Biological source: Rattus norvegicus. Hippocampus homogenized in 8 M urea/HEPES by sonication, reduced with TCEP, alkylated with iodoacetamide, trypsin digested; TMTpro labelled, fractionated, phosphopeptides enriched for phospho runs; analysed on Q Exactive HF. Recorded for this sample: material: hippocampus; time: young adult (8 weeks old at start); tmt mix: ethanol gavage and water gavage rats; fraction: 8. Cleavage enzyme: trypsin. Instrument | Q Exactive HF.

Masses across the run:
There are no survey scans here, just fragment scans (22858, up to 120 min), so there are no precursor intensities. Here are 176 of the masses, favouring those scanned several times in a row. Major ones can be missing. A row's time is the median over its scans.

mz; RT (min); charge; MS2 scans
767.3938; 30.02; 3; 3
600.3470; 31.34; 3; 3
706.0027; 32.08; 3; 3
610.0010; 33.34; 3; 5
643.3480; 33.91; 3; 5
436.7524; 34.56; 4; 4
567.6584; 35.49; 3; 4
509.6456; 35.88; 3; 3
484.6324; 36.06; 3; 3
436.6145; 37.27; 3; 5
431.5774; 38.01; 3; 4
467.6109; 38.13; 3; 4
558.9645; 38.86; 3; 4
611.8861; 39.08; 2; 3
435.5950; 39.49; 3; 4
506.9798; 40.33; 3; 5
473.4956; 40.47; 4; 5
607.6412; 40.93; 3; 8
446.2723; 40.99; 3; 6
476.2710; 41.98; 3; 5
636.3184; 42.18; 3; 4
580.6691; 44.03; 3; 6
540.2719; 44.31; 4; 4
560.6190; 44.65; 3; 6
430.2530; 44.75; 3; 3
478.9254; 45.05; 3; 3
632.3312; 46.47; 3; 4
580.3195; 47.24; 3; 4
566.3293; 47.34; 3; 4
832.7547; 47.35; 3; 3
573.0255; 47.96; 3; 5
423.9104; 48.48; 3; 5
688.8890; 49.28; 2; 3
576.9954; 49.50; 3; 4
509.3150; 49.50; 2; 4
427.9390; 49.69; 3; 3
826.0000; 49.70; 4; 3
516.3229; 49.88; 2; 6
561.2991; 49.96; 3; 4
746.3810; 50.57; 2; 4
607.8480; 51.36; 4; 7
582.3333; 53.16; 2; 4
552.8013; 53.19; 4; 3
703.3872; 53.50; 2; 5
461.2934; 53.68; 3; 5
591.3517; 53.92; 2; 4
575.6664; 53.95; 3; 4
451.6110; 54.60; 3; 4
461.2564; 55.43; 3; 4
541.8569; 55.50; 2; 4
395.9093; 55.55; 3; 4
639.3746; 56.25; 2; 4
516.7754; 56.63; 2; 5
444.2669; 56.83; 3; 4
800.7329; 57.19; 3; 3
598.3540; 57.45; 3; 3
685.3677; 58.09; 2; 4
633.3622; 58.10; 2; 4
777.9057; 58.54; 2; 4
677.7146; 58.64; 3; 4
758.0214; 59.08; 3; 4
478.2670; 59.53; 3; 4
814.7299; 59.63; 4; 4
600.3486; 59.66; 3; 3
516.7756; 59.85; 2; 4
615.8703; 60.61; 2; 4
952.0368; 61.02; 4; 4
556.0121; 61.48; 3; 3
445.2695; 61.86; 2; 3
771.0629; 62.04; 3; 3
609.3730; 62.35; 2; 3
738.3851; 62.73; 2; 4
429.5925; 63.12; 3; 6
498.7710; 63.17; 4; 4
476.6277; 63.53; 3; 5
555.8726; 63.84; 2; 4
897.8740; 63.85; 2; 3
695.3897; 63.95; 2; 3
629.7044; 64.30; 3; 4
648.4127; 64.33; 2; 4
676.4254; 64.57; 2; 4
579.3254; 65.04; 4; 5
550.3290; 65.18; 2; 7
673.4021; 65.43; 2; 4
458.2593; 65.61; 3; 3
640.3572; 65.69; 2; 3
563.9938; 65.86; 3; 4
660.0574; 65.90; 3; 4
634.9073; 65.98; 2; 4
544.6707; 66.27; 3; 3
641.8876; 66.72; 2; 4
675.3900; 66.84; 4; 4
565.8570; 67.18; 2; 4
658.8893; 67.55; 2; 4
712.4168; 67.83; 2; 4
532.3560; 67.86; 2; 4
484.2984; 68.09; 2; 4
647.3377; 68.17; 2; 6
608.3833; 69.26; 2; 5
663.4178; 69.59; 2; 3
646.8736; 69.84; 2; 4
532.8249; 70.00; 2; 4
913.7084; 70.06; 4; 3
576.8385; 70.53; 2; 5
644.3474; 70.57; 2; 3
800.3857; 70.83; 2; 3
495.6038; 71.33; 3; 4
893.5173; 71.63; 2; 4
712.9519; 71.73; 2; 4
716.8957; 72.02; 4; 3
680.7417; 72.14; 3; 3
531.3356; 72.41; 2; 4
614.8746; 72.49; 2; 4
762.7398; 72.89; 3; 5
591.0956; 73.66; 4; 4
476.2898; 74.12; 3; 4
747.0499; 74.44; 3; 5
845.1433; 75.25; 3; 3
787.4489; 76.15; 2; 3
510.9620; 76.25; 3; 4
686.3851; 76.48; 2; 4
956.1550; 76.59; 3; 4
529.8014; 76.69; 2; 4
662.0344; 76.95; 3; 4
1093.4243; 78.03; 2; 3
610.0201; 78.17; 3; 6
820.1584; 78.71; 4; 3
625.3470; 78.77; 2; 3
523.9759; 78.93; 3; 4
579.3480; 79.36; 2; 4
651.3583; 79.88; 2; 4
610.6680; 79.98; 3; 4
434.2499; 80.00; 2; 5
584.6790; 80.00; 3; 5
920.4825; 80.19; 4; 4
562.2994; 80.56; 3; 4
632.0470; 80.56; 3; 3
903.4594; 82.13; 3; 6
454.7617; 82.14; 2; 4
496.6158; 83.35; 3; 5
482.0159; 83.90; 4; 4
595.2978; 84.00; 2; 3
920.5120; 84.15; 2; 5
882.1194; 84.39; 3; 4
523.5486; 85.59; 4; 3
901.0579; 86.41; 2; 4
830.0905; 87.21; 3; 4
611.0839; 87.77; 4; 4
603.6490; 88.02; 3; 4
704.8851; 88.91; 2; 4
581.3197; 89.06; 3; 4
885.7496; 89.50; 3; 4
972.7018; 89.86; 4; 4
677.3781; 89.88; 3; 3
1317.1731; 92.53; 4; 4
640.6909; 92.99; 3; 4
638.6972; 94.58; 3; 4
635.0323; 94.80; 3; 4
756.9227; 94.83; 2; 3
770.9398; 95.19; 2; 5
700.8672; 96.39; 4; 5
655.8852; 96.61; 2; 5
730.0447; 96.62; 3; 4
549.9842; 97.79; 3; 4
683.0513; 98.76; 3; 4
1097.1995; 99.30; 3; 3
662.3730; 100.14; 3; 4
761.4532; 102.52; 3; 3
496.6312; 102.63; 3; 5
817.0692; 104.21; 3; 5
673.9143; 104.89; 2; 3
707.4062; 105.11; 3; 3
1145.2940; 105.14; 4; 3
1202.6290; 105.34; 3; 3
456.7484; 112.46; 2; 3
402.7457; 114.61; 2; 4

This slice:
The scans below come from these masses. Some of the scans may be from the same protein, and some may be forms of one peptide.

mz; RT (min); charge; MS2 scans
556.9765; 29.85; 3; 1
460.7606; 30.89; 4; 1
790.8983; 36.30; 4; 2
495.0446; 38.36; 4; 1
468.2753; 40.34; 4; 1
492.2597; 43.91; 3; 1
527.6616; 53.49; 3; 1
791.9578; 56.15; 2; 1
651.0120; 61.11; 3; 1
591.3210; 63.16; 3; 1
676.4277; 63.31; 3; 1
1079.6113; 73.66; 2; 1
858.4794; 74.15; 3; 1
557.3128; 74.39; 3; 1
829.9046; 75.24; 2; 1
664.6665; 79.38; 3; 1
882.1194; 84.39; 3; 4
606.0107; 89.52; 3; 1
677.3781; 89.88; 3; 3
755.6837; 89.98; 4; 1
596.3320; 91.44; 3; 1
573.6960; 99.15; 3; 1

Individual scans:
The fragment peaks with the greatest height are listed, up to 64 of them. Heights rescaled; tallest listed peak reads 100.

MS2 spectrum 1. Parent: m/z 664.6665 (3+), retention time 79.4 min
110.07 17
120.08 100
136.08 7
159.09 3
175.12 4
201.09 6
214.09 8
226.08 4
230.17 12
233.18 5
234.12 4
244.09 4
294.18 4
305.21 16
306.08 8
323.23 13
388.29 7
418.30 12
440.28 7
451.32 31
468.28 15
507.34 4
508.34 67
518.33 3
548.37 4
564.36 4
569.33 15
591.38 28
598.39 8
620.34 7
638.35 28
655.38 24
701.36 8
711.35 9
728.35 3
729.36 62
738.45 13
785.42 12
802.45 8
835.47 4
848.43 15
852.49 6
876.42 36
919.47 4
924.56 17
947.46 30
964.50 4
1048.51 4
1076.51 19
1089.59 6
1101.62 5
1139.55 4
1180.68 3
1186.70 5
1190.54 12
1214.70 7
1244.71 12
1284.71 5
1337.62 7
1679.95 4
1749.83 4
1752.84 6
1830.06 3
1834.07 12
Candidate sequences:
1. [+304.2071]-YTC[+57.0215]FAENFM[+15.9949]GK[+304.2071] (99%)
From: Contactin-2 (Cntn2, P22063)
Peak assignments: {"120.08": "Imm-F", "136.08": "Imm-Y", "201.09": "int(AE)", "226.08": "int(EN-H2O)", "244.09": "int(EN)", "305.21": "intact tag", "440.28": "a1", "451.32": "y1", "468.28": "b1", "508.34": "y2", "569.33": "b2", "591.38": "y3-CH4SO", "638.35": "y3-NH3", "655.38": "y3", "701.36": "a3", "711.35": "b3-H2O", "729.36": "b3", "738.45": "y4-CH4SO", "785.42": "y4-NH3", "802.45": "y4", "848.43": "a4", "852.49": "y5-CH4SO", "876.42": "b4", "919.47": "a5", "947.46": "b5", "1048.51": "a6", "1076.51": "b6", "1190.54": "b7", "1337.62": "b8"}

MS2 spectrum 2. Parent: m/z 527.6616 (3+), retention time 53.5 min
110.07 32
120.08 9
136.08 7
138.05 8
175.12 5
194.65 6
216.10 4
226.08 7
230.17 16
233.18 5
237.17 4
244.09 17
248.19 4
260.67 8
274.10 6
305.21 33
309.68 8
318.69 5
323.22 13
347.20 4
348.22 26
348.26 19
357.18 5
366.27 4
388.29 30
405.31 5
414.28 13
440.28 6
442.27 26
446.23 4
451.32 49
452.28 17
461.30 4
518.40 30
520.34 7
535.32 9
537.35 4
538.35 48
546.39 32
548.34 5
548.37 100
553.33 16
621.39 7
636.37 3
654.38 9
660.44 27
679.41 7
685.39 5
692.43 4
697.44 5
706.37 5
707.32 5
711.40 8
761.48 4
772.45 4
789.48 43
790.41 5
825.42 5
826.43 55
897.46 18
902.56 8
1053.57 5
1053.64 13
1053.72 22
Candidate sequences:
1. K[+304.2071]INELMPK[+304.2071] (90%)
From: Mesencephalic astrocyte-derived neurotrophic factor (Manf, P0C5H9)
Peak assignments: {"305.21": "intact tag", "357.18": "int(INE)", "405.31": "a1", "451.32": "y1", "518.40": "a2", "546.39": "b2", "548.37": "y2", "660.44": "b3", "679.41": "y3", "761.48": "a4", "772.45": "b4-NH3", "789.48": "b4", "902.56": "b5"}

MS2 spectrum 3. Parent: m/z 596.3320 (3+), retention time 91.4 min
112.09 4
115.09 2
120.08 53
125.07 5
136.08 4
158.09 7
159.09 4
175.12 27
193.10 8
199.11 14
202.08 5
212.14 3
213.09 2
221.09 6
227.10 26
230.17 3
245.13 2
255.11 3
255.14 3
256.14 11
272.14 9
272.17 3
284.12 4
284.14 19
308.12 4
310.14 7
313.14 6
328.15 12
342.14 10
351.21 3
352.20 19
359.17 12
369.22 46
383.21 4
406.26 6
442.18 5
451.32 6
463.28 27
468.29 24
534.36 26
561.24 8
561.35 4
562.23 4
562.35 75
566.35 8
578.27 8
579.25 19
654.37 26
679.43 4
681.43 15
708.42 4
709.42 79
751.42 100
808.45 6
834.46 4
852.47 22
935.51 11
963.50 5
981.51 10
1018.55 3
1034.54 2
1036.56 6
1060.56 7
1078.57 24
Candidate sequences:
1. [+304.2071]-TGVFPETPWVPPR (99%)
From: 1-acyl-sn-glycerol-3-phosphate acyltransferase delta (Agpat4, Q924S1)
Peak assignments: {"112.09": "Imm-R-NH3", "120.08": "Imm-F", "158.09": "y1-NH3", "159.09": "Imm-W", "175.12": "y1", "199.11": "int(TP)", "227.10": "int(PE)", "245.13": "int(FP)", "255.14": "y2-NH3", "256.14": "int(PW-CO)", "272.17": "y2", "284.14": "int(PW)", "310.14": "int(PET-H2O)", "328.15": "int(PET)", "351.21": "y3-H2O", "352.20": "y3-NH3", "369.22": "y3", "383.21": "int(PWV)", "406.26": "b1", "463.28": "b2", "468.29": "y4", "534.36": "a3", "562.35": "b3", "654.37": "y5", "681.43": "a4", "709.42": "b4", "751.42": "y6", "834.46": "y7-H2O", "852.47": "y7", "935.51": "b6", "963.50": "y8-H2O", "981.51": "y8", "1018.55": "b7-H2O", "1036.56": "b7", "1060.56": "y9-H2O", "1078.57": "y9"}

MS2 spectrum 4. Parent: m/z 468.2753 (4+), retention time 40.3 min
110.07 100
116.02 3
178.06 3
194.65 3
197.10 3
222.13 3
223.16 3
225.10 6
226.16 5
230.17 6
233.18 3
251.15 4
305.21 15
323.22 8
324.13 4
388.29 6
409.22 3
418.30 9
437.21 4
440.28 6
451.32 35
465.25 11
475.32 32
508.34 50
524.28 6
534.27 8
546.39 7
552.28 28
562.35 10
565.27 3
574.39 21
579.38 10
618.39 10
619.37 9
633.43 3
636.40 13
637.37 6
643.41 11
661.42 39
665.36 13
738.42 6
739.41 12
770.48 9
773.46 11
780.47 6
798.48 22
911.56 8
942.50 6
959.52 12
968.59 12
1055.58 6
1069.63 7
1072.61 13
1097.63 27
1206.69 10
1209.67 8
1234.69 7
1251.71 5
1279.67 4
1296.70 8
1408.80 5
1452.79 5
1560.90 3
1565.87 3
Candidate sequences:
1. [+304.2071]-LGVSHLGEHQGK[+304.2071] (99%)
From: Elongin-A (Eloa, Q63187)
Peak assignments: {"110.07": "Imm-H", "197.10": "int(SH-CO)", "223.16": "int(HL-CO)", "225.10": "int(SH)", "226.16": "y1++", "251.15": "int(HL)", "305.21": "intact tag", "324.13": "int(GEH)", "418.30": "b1", "437.21": "int(HLGE)", "451.32": "y1", "475.32": "b2", "508.34": "y2", "546.39": "a3", "574.39": "b3", "618.39": "y3-H2O", "619.37": "y3-NH3", "633.43": "a4", "636.40": "y3", "643.41": "b4-H2O", "661.42": "b4", "770.48": "a5", "773.46": "y4", "780.47": "b5-H2O", "798.48": "b5", "911.56": "b6", "942.50": "y6-NH3", "959.52": "y6", "968.59": "b7", "1055.58": "y7-NH3", "1069.63": "a8", "1072.61": "y7", "1097.63": "b8", "1206.69": "a9", "1209.67": "y8", "1234.69": "b9", "1279.67": "y9-NH3", "1296.70": "y9", "1452.79": "y11"}

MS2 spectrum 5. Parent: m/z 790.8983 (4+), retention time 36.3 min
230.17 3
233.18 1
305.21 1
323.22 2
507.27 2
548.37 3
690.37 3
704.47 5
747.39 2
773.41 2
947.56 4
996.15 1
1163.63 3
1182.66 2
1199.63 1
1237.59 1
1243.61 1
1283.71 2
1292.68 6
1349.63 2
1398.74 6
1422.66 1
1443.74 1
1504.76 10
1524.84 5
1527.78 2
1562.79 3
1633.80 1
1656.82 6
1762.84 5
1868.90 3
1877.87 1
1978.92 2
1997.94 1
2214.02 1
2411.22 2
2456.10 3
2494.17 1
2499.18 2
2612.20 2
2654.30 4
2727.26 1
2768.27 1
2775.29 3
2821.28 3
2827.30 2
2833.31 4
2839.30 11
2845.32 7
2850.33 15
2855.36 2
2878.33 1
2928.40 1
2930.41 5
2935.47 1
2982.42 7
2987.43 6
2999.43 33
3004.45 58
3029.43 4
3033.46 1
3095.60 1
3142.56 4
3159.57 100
Candidate sequences:
1. [+304.2071]-SDNEK[+304.2071]TDEEPDESEAGDRPK[+304.2071] (99%)
From: X-ray repair cross complementing 5 (Xrcc5, A0ABK0LB79)
Peak assignments: {"305.21": "intact tag", "507.27": "b2", "548.37": "y2", "704.47": "y3", "947.56": "y6", "1163.63": "y8", "1182.66": "b5", "1283.71": "b6", "1292.68": "y9", "1398.74": "b7", "1504.76": "y11", "1527.78": "b8", "1633.80": "y12", "1656.82": "b9", "1762.84": "y13", "1868.90": "b11", "1877.87": "y14", "1978.92": "y15", "1997.94": "b12", "2214.02": "b14", "2411.22": "y16", "2654.30": "y18"}

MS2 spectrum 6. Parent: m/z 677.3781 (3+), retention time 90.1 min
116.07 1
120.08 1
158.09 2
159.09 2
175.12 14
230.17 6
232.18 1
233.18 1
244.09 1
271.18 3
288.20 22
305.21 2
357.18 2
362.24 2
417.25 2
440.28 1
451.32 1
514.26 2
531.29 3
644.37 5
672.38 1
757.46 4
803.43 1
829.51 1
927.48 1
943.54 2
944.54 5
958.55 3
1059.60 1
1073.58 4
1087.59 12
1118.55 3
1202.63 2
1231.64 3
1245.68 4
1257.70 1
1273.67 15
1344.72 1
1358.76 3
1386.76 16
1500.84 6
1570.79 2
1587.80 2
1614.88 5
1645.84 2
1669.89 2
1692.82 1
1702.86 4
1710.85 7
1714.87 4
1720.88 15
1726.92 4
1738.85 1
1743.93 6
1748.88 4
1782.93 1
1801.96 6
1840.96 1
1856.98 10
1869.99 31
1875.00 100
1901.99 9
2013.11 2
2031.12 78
Candidate sequences: not identified

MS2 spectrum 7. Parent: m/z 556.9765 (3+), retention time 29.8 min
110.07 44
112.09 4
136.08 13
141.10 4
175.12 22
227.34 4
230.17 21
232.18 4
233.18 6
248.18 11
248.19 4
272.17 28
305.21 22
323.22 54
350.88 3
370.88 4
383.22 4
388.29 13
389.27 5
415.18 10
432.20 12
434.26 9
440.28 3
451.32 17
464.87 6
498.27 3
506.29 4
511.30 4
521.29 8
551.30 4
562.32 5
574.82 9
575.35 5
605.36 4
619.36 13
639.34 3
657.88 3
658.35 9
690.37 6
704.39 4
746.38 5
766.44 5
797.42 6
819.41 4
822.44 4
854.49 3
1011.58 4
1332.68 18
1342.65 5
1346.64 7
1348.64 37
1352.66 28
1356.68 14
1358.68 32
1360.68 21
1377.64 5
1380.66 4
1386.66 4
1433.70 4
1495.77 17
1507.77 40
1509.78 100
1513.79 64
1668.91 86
Candidate sequences:
1. [+304.2071]-SEHFK[+304.2071]PC[+57.0215]R (99%)
From: Neuregulin 3 (Nrg3, A0A8I5Y1H8)
Peak assignments: {"110.07": "Imm-H", "112.09": "Imm-R-NH3", "175.12": "y1", "305.21": "intact tag", "415.18": "y3-NH3", "432.20": "y3", "506.29": "y5++", "521.29": "b2", "551.30": "precursor-NH3+++", "574.82": "y6++", "619.36": "b5++", "639.34": "y7++", "658.35": "b3", "1011.58": "y5", "1668.91": "precursor"}

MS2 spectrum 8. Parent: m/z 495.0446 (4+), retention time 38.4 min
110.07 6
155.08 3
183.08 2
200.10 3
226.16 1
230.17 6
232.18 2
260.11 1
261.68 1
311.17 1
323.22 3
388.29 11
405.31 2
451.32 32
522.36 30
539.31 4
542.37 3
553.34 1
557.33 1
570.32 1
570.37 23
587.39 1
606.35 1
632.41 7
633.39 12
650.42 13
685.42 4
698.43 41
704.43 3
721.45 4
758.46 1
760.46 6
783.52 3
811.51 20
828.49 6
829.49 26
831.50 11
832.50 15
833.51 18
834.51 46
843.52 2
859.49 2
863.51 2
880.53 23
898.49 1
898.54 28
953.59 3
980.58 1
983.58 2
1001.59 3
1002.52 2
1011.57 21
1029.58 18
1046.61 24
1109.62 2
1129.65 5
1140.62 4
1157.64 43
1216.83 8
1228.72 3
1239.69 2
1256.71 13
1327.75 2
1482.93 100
Candidate sequences:
1. K[+304.2071]HQISMQVAQAK[+304.2071] (98%)
From: 1-acyl-sn-glycerol-3-phosphate acyltransferase delta (Agpat4, Q924S1)
Peak assignments: {"110.07": "Imm-H", "200.10": "int(AQ)", "226.16": "y1++", "260.11": "int(MQ)", "261.68": "y2++", "405.31": "a1", "451.32": "y1", "522.36": "y2", "542.37": "a2", "553.34": "b2-NH3", "570.32": "b7-H2O++", "570.37": "b2", "632.41": "y3-H2O", "633.39": "y3-NH3", "650.42": "y3", "698.43": "b3", "704.43": "y4-NH3", "721.45": "y4", "783.52": "a4", "811.51": "b4", "880.53": "b5-H2O", "898.54": "b5", "1001.59": "a6", "1011.57": "b6-H2O", "1029.58": "b6", "1129.65": "a7", "1140.62": "b7-NH3", "1157.64": "b7", "1228.72": "a8", "1239.69": "b8-NH3", "1256.71": "b8", "1327.75": "b9"}

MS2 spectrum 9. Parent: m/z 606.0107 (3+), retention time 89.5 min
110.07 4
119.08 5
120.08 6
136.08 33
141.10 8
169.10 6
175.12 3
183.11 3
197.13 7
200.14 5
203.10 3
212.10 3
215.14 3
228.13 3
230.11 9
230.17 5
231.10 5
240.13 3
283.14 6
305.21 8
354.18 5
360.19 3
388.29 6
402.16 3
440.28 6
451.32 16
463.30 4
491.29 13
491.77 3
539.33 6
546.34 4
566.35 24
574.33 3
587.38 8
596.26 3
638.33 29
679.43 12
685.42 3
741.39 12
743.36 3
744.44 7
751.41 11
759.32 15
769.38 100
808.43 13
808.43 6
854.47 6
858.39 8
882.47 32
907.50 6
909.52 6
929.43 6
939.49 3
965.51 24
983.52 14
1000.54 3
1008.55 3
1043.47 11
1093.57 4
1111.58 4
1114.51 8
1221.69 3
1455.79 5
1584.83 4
Candidate sequences:
1. [+304.2071]-WM[+15.9949]IGVTEIDK[+304.2071] (99%)
From: 1-acyl-sn-glycerol-3-phosphate acyltransferase delta (Agpat4, Q924S1)
Peak assignments: {"305.21": "intact tag", "451.32": "y1", "463.30": "a1", "491.29": "b1", "566.35": "y2", "574.33": "b2-CH4SO", "638.33": "b2", "679.43": "y3", "744.44": "b4-CH4SO", "751.41": "b3", "808.43": "b4", "907.50": "b5", "909.52": "y5", "1008.55": "b6"}

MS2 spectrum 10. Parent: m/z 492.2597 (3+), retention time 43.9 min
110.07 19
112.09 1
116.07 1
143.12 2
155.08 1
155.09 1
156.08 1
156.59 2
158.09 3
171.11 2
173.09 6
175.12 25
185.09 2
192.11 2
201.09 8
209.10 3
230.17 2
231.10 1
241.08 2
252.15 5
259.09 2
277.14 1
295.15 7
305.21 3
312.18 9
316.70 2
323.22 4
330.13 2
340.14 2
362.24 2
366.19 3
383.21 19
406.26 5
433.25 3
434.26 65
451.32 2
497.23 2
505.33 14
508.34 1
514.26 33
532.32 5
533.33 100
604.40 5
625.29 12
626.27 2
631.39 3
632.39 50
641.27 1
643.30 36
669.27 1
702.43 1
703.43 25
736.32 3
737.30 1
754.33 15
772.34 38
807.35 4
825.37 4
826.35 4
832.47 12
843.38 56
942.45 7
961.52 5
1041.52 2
Candidate sequences:
1. [+304.2071]-EVVAEEMAHR (99%)
From: Formin-binding protein 1-like (Fnbp1l, Q2HWF0)
Peak assignments: {"110.07": "Imm-H", "112.09": "Imm-R-NH3", "143.12": "int(VA-CO)", "156.59": "y2++", "158.09": "y1-NH3", "171.11": "int(VA)", "173.09": "int(AE-CO)", "175.12": "y1", "192.11": "y3++", "201.09": "int(AE)", "209.10": "int(AH)", "231.10": "int(EE-CO)", "241.08": "int(EE-H2O)", "259.09": "int(EE)", "295.15": "y2-NH3", "305.21": "intact tag", "312.18": "y2", "330.13": "int(AEE)", "340.14": "int(MAH)", "366.19": "y3-NH3", "383.21": "y3", "406.26": "a1", "434.26": "b1", "497.23": "y4-NH3", "505.33": "a2", "514.26": "y4", "533.33": "b2", "604.40": "a3", "625.29": "y5-H2O", "626.27": "y5-NH3", "632.39": "b3", "643.30": "y5", "703.43": "b4", "754.33": "y6-H2O", "772.34": "y6", "825.37": "y7-H2O", "826.35": "y7-NH3", "832.47": "b5", "843.38": "y7", "942.45": "y8", "961.52": "b6", "1041.52": "y9"}

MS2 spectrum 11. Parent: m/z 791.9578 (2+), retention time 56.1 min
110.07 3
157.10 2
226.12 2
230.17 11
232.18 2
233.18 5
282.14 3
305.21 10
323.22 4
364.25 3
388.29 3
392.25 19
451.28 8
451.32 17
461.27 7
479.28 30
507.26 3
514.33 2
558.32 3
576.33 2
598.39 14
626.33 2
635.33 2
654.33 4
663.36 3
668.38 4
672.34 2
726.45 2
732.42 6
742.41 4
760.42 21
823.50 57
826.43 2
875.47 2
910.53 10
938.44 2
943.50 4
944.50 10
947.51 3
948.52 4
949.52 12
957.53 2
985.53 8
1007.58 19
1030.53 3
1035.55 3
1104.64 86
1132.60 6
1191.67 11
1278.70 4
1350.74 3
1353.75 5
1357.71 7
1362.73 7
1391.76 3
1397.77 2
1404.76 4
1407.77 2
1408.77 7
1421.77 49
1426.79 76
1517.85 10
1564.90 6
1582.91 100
Candidate sequences:
1. [+304.2071]-SSPPSPQFK[+304.2071] (99%)
From: Arginyl-tRNA--protein transferase 1 (Ate1, A0A8I6AL43)
Peak assignments: {"226.12": "int(PQ)", "282.14": "int(SPP)", "305.21": "intact tag", "364.25": "a1", "392.25": "b1", "451.28": "a2", "451.32": "y1", "461.27": "b2-H2O", "479.28": "b2", "507.26": "int(PPSPQ)", "558.32": "b3-H2O", "576.33": "b3", "598.39": "y2", "654.33": "int(PPSPQF)", "726.45": "y3", "732.42": "a5", "742.41": "b5-H2O", "760.42": "b5", "823.50": "y4", "910.53": "y5", "957.53": "a7", "985.53": "b7", "1007.58": "y6", "1104.64": "y7", "1132.60": "b8", "1191.67": "y8", "1582.91": "precursor"}

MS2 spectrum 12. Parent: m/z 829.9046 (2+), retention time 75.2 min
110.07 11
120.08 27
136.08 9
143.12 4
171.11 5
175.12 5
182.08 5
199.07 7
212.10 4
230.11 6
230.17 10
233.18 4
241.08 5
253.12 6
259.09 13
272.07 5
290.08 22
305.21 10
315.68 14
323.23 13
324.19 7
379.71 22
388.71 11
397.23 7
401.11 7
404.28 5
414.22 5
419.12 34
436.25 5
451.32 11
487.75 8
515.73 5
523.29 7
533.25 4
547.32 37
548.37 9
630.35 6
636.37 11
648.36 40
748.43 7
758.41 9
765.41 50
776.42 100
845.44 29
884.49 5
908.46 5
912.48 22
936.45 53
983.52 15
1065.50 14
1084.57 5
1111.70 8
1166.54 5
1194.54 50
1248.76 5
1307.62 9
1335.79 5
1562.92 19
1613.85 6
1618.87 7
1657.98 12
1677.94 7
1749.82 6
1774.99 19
Candidate sequences:
1. [+304.2071]-GGQTQC[+57.0215]EELVAY (99%)
From: Integrin subunit alpha V (Itgav, F1LZX9)
Peak assignments: {"136.08": "Imm-Y", "182.08": "y1", "253.12": "y2", "305.21": "intact tag", "401.11": "int(C[+57.0215]EE-H2O)", "419.12": "int(C[+57.0215]EE)", "547.32": "b3", "630.35": "b4-H2O", "648.36": "b4", "748.43": "a5", "758.41": "b5-H2O", "776.42": "b5", "908.46": "a6", "936.45": "b6", "1065.50": "b7", "1166.54": "a8", "1194.54": "b8", "1307.62": "b9"}

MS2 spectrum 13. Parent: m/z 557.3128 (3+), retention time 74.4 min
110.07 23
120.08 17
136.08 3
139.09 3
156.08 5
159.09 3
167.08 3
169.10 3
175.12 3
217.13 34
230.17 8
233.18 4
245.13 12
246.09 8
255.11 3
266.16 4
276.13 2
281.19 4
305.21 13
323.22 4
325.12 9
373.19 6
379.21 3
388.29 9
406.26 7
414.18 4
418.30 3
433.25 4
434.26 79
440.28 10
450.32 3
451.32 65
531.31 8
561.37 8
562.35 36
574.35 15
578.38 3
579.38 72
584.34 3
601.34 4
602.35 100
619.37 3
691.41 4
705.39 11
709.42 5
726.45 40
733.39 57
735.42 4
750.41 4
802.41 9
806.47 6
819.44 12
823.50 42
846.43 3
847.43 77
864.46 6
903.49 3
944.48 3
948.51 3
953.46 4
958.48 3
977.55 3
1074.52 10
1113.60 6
Candidate sequences:
1. [+304.2071]-EPAMNPFQK[+304.2071] (99%)
From: Solute carrier family 15 member 2 (Slc15a2, A0A8I6A6Q4)
Peak assignments: {"120.08": "Imm-F", "169.10": "int(PA)", "217.13": "int(PF-CO)", "245.13": "int(PF)", "246.09": "int(MN)", "276.13": "int(FQ)", "305.21": "intact tag", "373.19": "int(PFQ)", "406.26": "a1", "414.18": "int(PAMN)", "434.26": "b1", "451.32": "y1", "531.31": "b2", "561.37": "y2-H2O", "562.35": "y2-NH3", "574.35": "a3", "579.38": "y2", "584.34": "b3-H2O", "602.35": "b3", "705.39": "a4", "709.42": "y3-NH3", "726.45": "y3", "733.39": "b4", "806.47": "y4-NH3", "819.44": "a5", "823.50": "y4", "847.43": "b5", "944.48": "b6", "1074.52": "b7-NH3"}

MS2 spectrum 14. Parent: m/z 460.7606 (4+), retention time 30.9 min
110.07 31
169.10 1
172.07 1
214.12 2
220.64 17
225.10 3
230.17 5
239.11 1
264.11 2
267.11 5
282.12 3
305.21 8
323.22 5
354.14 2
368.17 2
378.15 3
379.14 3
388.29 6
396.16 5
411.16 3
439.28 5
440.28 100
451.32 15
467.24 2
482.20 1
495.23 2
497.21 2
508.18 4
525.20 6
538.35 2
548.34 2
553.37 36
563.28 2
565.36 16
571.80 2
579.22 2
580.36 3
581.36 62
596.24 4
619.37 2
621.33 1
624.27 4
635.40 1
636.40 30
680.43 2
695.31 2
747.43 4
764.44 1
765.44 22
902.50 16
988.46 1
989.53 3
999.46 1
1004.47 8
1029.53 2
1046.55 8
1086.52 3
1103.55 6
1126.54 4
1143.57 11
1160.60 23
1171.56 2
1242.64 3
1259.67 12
Candidate sequences:
1. [+304.2071]-YIVNGSHEANK[+304.2071] (99%)
From: Eukaryotic translation initiation factor 5 (Eif5, Q07205)
Peak assignments: {"110.07": "Imm-H", "172.07": "int(NG)", "214.12": "int(VN)", "225.10": "int(SH)", "239.11": "int(HE-CO)", "264.11": "int(GSH-H2O)", "267.11": "int(HE)", "282.12": "int(GSH)", "305.21": "intact tag", "354.14": "int(SHE)", "396.16": "int(NGSH)", "411.16": "int(GSHE)", "440.28": "a1", "451.32": "y1", "548.34": "y2-NH3", "553.37": "a2", "565.36": "y2", "571.80": "y8-H2O++", "581.36": "b2", "619.37": "y3-NH3", "621.33": "y9-H2O++", "636.40": "y3", "680.43": "b3", "747.43": "y4-H2O", "765.44": "y4", "902.50": "y5", "989.53": "y6", "1029.53": "y7-NH3", "1046.55": "y7", "1143.57": "y8-NH3", "1160.60": "y8", "1242.64": "y9-NH3", "1259.67": "y9"}

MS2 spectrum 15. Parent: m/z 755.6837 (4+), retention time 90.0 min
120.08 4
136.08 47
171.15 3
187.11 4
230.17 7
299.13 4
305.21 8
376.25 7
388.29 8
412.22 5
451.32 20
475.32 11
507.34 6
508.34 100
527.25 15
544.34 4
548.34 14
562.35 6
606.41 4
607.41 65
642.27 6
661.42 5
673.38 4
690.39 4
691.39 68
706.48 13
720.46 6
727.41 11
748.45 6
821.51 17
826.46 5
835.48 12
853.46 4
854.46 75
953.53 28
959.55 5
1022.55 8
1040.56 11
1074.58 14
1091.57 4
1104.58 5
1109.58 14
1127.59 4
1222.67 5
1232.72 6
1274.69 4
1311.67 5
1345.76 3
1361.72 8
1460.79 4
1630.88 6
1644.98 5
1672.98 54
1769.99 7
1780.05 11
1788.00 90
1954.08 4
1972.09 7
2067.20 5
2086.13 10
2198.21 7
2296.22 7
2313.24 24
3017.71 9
Candidate sequences:
1. [+304.2071]-AVSEYVSSIK[+304.2071]DPSNLDVVGK[+304.2071] (99%)
From: Family with sequence similarity 120 member C (Fam120c, A0A8I6A052)
Peak assignments: {"136.08": "Imm-Y", "187.11": "int(VS)", "299.13": "int(PSN)", "305.21": "intact tag", "376.25": "b1", "412.22": "int(PSNL)", "451.32": "y1", "475.32": "b2", "508.34": "y2", "527.25": "int(PSNLD)", "544.34": "b3-H2O", "548.34": "int(K[+304.2071]D)", "562.35": "b3", "607.41": "y3", "661.42": "int(IK[+304.2071]D)", "673.38": "b4-H2O", "691.39": "b4", "706.48": "y4", "720.46": "int(SSIK[+304.2071])", "748.45": "int(SIK[+304.2071]D)", "821.51": "y5", "826.46": "a5", "854.46": "b5", "953.53": "b6", "1022.55": "b7-H2O", "1040.56": "b7", "1109.58": "b8-H2O", "1127.59": "b8", "1222.67": "b9-H2O", "1232.72": "y9", "1644.98": "a10", "1672.98": "b10", "1769.99": "b11-H2O", "1780.05": "y11", "1788.00": "b11", "1954.08": "b13-H2O", "1972.09": "b13", "2067.20": "y14", "2086.13": "b14", "2296.22": "b16-H2O"}

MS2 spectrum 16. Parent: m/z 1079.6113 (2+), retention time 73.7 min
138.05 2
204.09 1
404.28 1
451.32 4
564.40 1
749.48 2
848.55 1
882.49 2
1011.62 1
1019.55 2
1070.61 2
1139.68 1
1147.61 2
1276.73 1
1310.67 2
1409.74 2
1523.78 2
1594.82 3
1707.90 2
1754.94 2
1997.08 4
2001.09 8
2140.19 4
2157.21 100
Candidate sequences:
1. [+304.2071]-VTTFEHQYVNAIK[+304.2071] (99%)
From: Guanine nucleotide-binding protein subunit alpha-11 (Gna11, Q9JID2)
Peak assignments: {"404.28": "b1", "451.32": "y1", "564.40": "y2", "749.48": "y4", "848.55": "y5", "882.49": "b5", "1011.62": "y6", "1019.55": "b6", "1070.61": "precursor-H2O++", "1139.68": "y7", "1147.61": "b7", "1276.73": "y8", "1310.67": "b8", "1409.74": "b9", "1523.78": "b10", "1594.82": "b11", "1707.90": "b12", "1754.94": "y12"}

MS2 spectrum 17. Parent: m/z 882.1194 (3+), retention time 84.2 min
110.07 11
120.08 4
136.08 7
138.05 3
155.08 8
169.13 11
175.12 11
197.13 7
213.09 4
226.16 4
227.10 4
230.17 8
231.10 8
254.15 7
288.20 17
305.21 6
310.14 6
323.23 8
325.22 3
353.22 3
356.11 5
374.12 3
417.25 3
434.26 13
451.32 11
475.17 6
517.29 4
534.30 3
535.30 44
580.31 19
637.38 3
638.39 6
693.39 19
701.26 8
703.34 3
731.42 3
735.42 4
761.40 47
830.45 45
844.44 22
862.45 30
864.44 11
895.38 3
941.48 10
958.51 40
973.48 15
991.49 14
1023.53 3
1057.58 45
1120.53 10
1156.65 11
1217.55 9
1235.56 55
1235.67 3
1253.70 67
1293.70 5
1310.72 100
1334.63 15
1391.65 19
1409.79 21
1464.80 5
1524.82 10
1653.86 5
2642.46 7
Candidate sequences:
1. [+304.2071]-ETPETEEDVGPVVQHIYELR (99%)
From: Integrin subunit alpha V (Itgav, F1LZX9)
Peak assignments: {"110.07": "Imm-H", "136.08": "Imm-Y", "155.08": "int(GP)", "169.13": "int(PV-CO)", "175.12": "y1", "197.13": "int(PV)", "213.09": "int(ET-H2O)", "227.10": "int(PE)", "231.10": "int(ET)", "254.15": "int(VGP)", "288.20": "y2", "305.21": "intact tag", "353.22": "int(VGPV)", "356.11": "int(EED-H2O)", "374.12": "int(EED)", "417.25": "y3", "434.26": "b1", "475.17": "int(TEED)", "517.29": "b2-H2O", "535.30": "b2", "580.31": "y4", "693.39": "y5", "701.26": "int(PETEED)", "761.40": "b4", "830.45": "y6", "844.44": "b5-H2O", "862.45": "b5", "941.48": "y7-NH3", "958.51": "y7", "973.48": "b6-H2O", "991.49": "b6", "1057.58": "y8", "1120.53": "b7", "1156.65": "y9", "1217.55": "b8-H2O", "1235.56": "b8", "1253.70": "y10", "1293.70": "y11-NH3", "1310.72": "y11", "1334.63": "b9", "1391.65": "b10", "1409.79": "y12", "1524.82": "y13", "1653.86": "y14"}

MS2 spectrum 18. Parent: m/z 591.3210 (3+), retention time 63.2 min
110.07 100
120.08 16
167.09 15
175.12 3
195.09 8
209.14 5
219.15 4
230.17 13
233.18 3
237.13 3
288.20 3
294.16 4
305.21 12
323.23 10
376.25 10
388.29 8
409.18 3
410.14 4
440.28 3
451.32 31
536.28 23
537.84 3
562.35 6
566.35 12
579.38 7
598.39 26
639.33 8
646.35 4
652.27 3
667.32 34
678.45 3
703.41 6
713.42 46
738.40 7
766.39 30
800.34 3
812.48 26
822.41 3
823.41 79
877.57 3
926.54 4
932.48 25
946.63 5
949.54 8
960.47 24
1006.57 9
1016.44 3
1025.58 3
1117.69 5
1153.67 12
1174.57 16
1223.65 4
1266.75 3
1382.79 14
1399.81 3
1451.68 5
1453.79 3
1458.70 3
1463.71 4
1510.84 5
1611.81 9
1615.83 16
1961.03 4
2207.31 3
Candidate sequences:
1. [+304.2071]-AC[+57.0215]MVGHVDFK[+304.2071] (99%)
From: Dual E2 ubiquitin-conjugating enzyme/E3 ubiquitin-protein ligase BIRC6 (Birc6, A0A0G2JZ53)
Peak assignments: {"110.07": "Imm-H", "120.08": "Imm-F", "167.09": "int(GH-CO)", "195.09": "int(GH)", "209.14": "int(HV-CO)", "237.13": "int(HV)", "294.16": "int(VGH)", "305.21": "intact tag", "376.25": "b1", "409.18": "int(GHVD)", "451.32": "y1", "536.28": "b2", "598.39": "y2", "639.33": "a3", "667.32": "b3", "713.42": "y3", "738.40": "a4", "766.39": "b4", "812.48": "y4", "823.41": "b5", "932.48": "a6", "949.54": "y5", "960.47": "b6", "1006.57": "y6", "1174.57": "b8"}

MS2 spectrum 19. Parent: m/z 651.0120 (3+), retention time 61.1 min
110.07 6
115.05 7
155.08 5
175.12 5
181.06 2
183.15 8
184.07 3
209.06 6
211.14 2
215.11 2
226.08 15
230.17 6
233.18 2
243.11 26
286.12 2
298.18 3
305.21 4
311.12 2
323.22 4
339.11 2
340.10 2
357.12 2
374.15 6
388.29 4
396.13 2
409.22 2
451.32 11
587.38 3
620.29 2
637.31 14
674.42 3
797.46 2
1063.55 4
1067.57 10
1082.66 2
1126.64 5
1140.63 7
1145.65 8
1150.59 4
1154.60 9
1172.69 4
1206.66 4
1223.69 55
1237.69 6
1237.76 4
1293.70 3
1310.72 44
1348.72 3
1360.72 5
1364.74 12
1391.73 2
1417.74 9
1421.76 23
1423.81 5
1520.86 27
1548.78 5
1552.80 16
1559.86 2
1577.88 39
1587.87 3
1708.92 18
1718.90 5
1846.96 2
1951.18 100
Candidate sequences:
1. NQMGPISPGK[+304.2071]PMFSR (99%)
From: Family with sequence similarity 120 member C (Fam120c, A0A8I6A052)
Peak assignments: {"155.08": "int(GP)", "175.12": "y1", "183.15": "int(PI-CO)", "211.14": "int(PI)", "215.11": "a2", "226.08": "b2-NH3", "243.11": "b2", "286.12": "int(MGP)", "298.18": "int(PIS)", "305.21": "intact tag", "357.12": "b3-NH3", "374.15": "b3", "409.22": "y3", "587.38": "int(PGK[+304.2071])", "620.29": "y5-NH3", "637.31": "y5", "674.42": "int(SPGK[+304.2071])", "1126.64": "y7", "1206.66": "y8-NH3", "1223.69": "y8", "1293.70": "y9-NH3", "1310.72": "y9", "1423.81": "y10", "1520.86": "y11", "1559.86": "y12-H2O", "1577.88": "y12", "1708.92": "y13"}

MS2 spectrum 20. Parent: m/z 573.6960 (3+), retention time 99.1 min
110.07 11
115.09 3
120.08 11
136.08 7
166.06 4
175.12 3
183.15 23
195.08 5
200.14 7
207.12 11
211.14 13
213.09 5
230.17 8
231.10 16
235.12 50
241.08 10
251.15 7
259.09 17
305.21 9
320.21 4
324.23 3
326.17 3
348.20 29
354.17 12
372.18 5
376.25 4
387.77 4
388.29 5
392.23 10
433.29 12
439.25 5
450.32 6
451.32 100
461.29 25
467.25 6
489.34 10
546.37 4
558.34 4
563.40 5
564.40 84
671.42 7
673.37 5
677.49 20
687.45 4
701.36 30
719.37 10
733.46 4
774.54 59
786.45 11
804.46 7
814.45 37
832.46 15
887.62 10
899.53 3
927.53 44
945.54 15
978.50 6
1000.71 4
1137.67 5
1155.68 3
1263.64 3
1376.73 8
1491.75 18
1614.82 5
Candidate sequences:
1. EELLPHLLPLLK[+304.2071] (99%)
From: Transportin 2 (Tnpo2, D3ZER6)
Peak assignments: {"110.07": "Imm-H", "183.15": "int(LP-CO)", "207.12": "int(PH-CO)", "211.14": "int(LP)", "231.10": "a2", "235.12": "int(PH)", "241.08": "b2-H2O", "251.15": "int(HL)", "259.09": "b2", "305.21": "intact tag", "324.23": "int(LLP)", "348.20": "int(LPH)", "354.17": "b3-H2O", "372.18": "b3", "387.77": "y4++", "451.32": "y1", "461.29": "int(LLPH)", "467.25": "b4-H2O", "558.34": "int(PHLLP)", "564.40": "y2", "671.42": "int(PHLLPL)", "677.49": "y3", "701.36": "b6-H2O", "719.37": "b6", "774.54": "y4", "804.46": "a7", "814.45": "b7-H2O", "832.46": "b7", "887.62": "y5", "927.53": "b8-H2O", "945.54": "b8", "1000.71": "y6", "1137.67": "b10-H2O", "1155.68": "b10"}

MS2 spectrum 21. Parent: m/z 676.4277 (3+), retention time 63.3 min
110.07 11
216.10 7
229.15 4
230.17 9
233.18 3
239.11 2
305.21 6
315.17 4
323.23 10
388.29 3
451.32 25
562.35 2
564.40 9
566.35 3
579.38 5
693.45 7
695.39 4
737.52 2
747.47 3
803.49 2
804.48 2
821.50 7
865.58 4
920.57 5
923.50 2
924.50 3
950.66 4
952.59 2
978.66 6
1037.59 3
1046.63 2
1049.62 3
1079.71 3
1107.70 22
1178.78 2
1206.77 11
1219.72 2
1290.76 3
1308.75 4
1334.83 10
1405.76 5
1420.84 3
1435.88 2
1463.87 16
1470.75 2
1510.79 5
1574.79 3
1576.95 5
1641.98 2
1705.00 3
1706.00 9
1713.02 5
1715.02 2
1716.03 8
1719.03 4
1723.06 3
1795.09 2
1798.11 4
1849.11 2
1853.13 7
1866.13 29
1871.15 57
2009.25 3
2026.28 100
Candidate sequences:
1. [+304.2071]-K[+304.2071]AGIEVQEIK[+304.2071] (99%)
From: Peptidylglycine alpha-amidating monooxygenase (Pam, P14925)
Peak assignments: {"305.21": "intact tag", "451.32": "y1", "564.40": "y2", "693.45": "y3", "737.52": "b1", "803.49": "y4-H2O", "804.48": "y4-NH3", "821.50": "y4", "865.58": "b3", "920.57": "y5", "950.66": "a4", "978.66": "b4", "1049.62": "y6", "1079.71": "a5", "1107.70": "b5", "1178.78": "a6", "1206.77": "b6", "1219.72": "y8", "1290.76": "y9", "1334.83": "b7", "1435.88": "a8", "1463.87": "b8", "1576.95": "b9"}

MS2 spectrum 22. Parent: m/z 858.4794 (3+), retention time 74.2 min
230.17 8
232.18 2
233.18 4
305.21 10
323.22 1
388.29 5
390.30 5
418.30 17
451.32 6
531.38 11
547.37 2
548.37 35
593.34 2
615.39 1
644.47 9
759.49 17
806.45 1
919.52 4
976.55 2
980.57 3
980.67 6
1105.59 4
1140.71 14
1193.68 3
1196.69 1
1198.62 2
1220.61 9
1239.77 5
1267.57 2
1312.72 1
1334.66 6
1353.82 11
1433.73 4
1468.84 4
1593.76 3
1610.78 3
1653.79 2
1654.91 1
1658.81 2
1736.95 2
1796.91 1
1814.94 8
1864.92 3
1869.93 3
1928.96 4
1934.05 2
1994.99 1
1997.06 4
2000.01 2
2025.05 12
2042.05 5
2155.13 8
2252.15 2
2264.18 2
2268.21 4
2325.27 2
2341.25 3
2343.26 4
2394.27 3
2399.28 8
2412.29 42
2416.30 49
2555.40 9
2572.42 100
Candidate sequences:
1. [+304.2071]-ILLDC[+57.0215]GEDNVC[+57.0215]K[+304.2071]PK[+304.2071] (99%)
From: Integrin subunit alpha V (Itgav, F1LZX9)
Peak assignments: {"305.21": "intact tag", "390.30": "a1", "418.30": "b1", "451.32": "y1", "531.38": "b2", "548.37": "y2", "644.47": "b3", "759.49": "b4", "806.45": "int(NVC[+57.0215]K[+304.2071])", "919.52": "b5", "976.55": "b6", "980.67": "y3", "1105.59": "b7", "1140.71": "y4", "1220.61": "b8", "1239.77": "y5", "1334.66": "b9", "1353.82": "y6", "1433.73": "b10", "1468.84": "y7", "1593.76": "b11", "1654.91": "y9", "1814.94": "y10", "2025.05": "y12-H2O"}

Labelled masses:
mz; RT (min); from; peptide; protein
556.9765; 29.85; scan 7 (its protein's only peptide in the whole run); [+304.2071]-SEHFK[+304.2071]PC[+57.0215]R; Nrg3 (rests on one peptide)
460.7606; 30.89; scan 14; [+304.2071]-YIVNGSHEANK[+304.2071]; Eif5
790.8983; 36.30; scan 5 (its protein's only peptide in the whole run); [+304.2071]-SDNEK[+304.2071]TDEEPDESEAGDRPK[+304.2071]; Xrcc5 (rests on one peptide)
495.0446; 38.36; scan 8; K[+304.2071]HQISMQVAQAK[+304.2071]; Agpat4
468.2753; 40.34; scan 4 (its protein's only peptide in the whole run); [+304.2071]-LGVSHLGEHQGK[+304.2071]; Eloa (rests on one peptide)
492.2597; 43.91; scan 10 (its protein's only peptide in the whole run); [+304.2071]-EVVAEEMAHR; Fnbp1l (rests on one peptide)
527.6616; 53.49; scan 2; K[+304.2071]INELMPK[+304.2071]; Manf
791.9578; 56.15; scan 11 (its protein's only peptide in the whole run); [+304.2071]-SSPPSPQFK[+304.2071]; Ate1 (rests on one peptide)
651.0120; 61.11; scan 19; NQMGPISPGK[+304.2071]PMFSR; Fam120c
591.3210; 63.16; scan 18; [+304.2071]-AC[+57.0215]MVGHVDFK[+304.2071]; Birc6
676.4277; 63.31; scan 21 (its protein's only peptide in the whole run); [+304.2071]-K[+304.2071]AGIEVQEIK[+304.2071]; Pam (rests on one peptide)
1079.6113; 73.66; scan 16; [+304.2071]-VTTFEHQYVNAIK[+304.2071]; Gna11
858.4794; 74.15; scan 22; [+304.2071]-ILLDC[+57.0215]GEDNVC[+57.0215]K[+304.2071]PK[+304.2071]; Itgav
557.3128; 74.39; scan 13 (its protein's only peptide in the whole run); [+304.2071]-EPAMNPFQK[+304.2071]; Slc15a2 (rests on one peptide)
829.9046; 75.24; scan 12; [+304.2071]-GGQTQC[+57.0215]EELVAY; Itgav
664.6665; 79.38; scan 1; [+304.2071]-YTC[+57.0215]FAENFM[+15.9949]GK[+304.2071]; Cntn2
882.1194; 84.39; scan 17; [+304.2071]-ETPETEEDVGPVVQHIYELR; Itgav
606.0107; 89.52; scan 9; [+304.2071]-WM[+15.9949]IGVTEIDK[+304.2071]; Agpat4
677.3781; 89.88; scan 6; not assigned; -
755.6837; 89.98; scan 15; [+304.2071]-AVSEYVSSIK[+304.2071]DPSNLDVVGK[+304.2071]; Fam120c
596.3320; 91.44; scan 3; [+304.2071]-TGVFPETPWVPPR; Agpat4
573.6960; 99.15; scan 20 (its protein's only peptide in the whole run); EELLPHLLPLLK[+304.2071]; Tnpo2 (rests on one peptide)

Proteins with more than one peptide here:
- Scans 3, 8 and 9: 3 peptides of 1-acyl-sn-glycerol-3-phosphate acyltransferase delta (Agpat4, Q924S1). These scans cover residues 184-195, 291-303 and 354-363 of its 378 residues.
- Scans 12, 17 and 22: 3 peptides of Integrin subunit alpha V (Itgav, F1LZX9). These scans cover residues 560-571, 622-635 and 794-813 of its 1043 residues.
- Scans 15 and 19: 2 peptides of Family with sequence similarity 120 member C (Fam120c, A0A8I6A052). These scans cover residues 494-513 and 568-582 of its 1229 residues.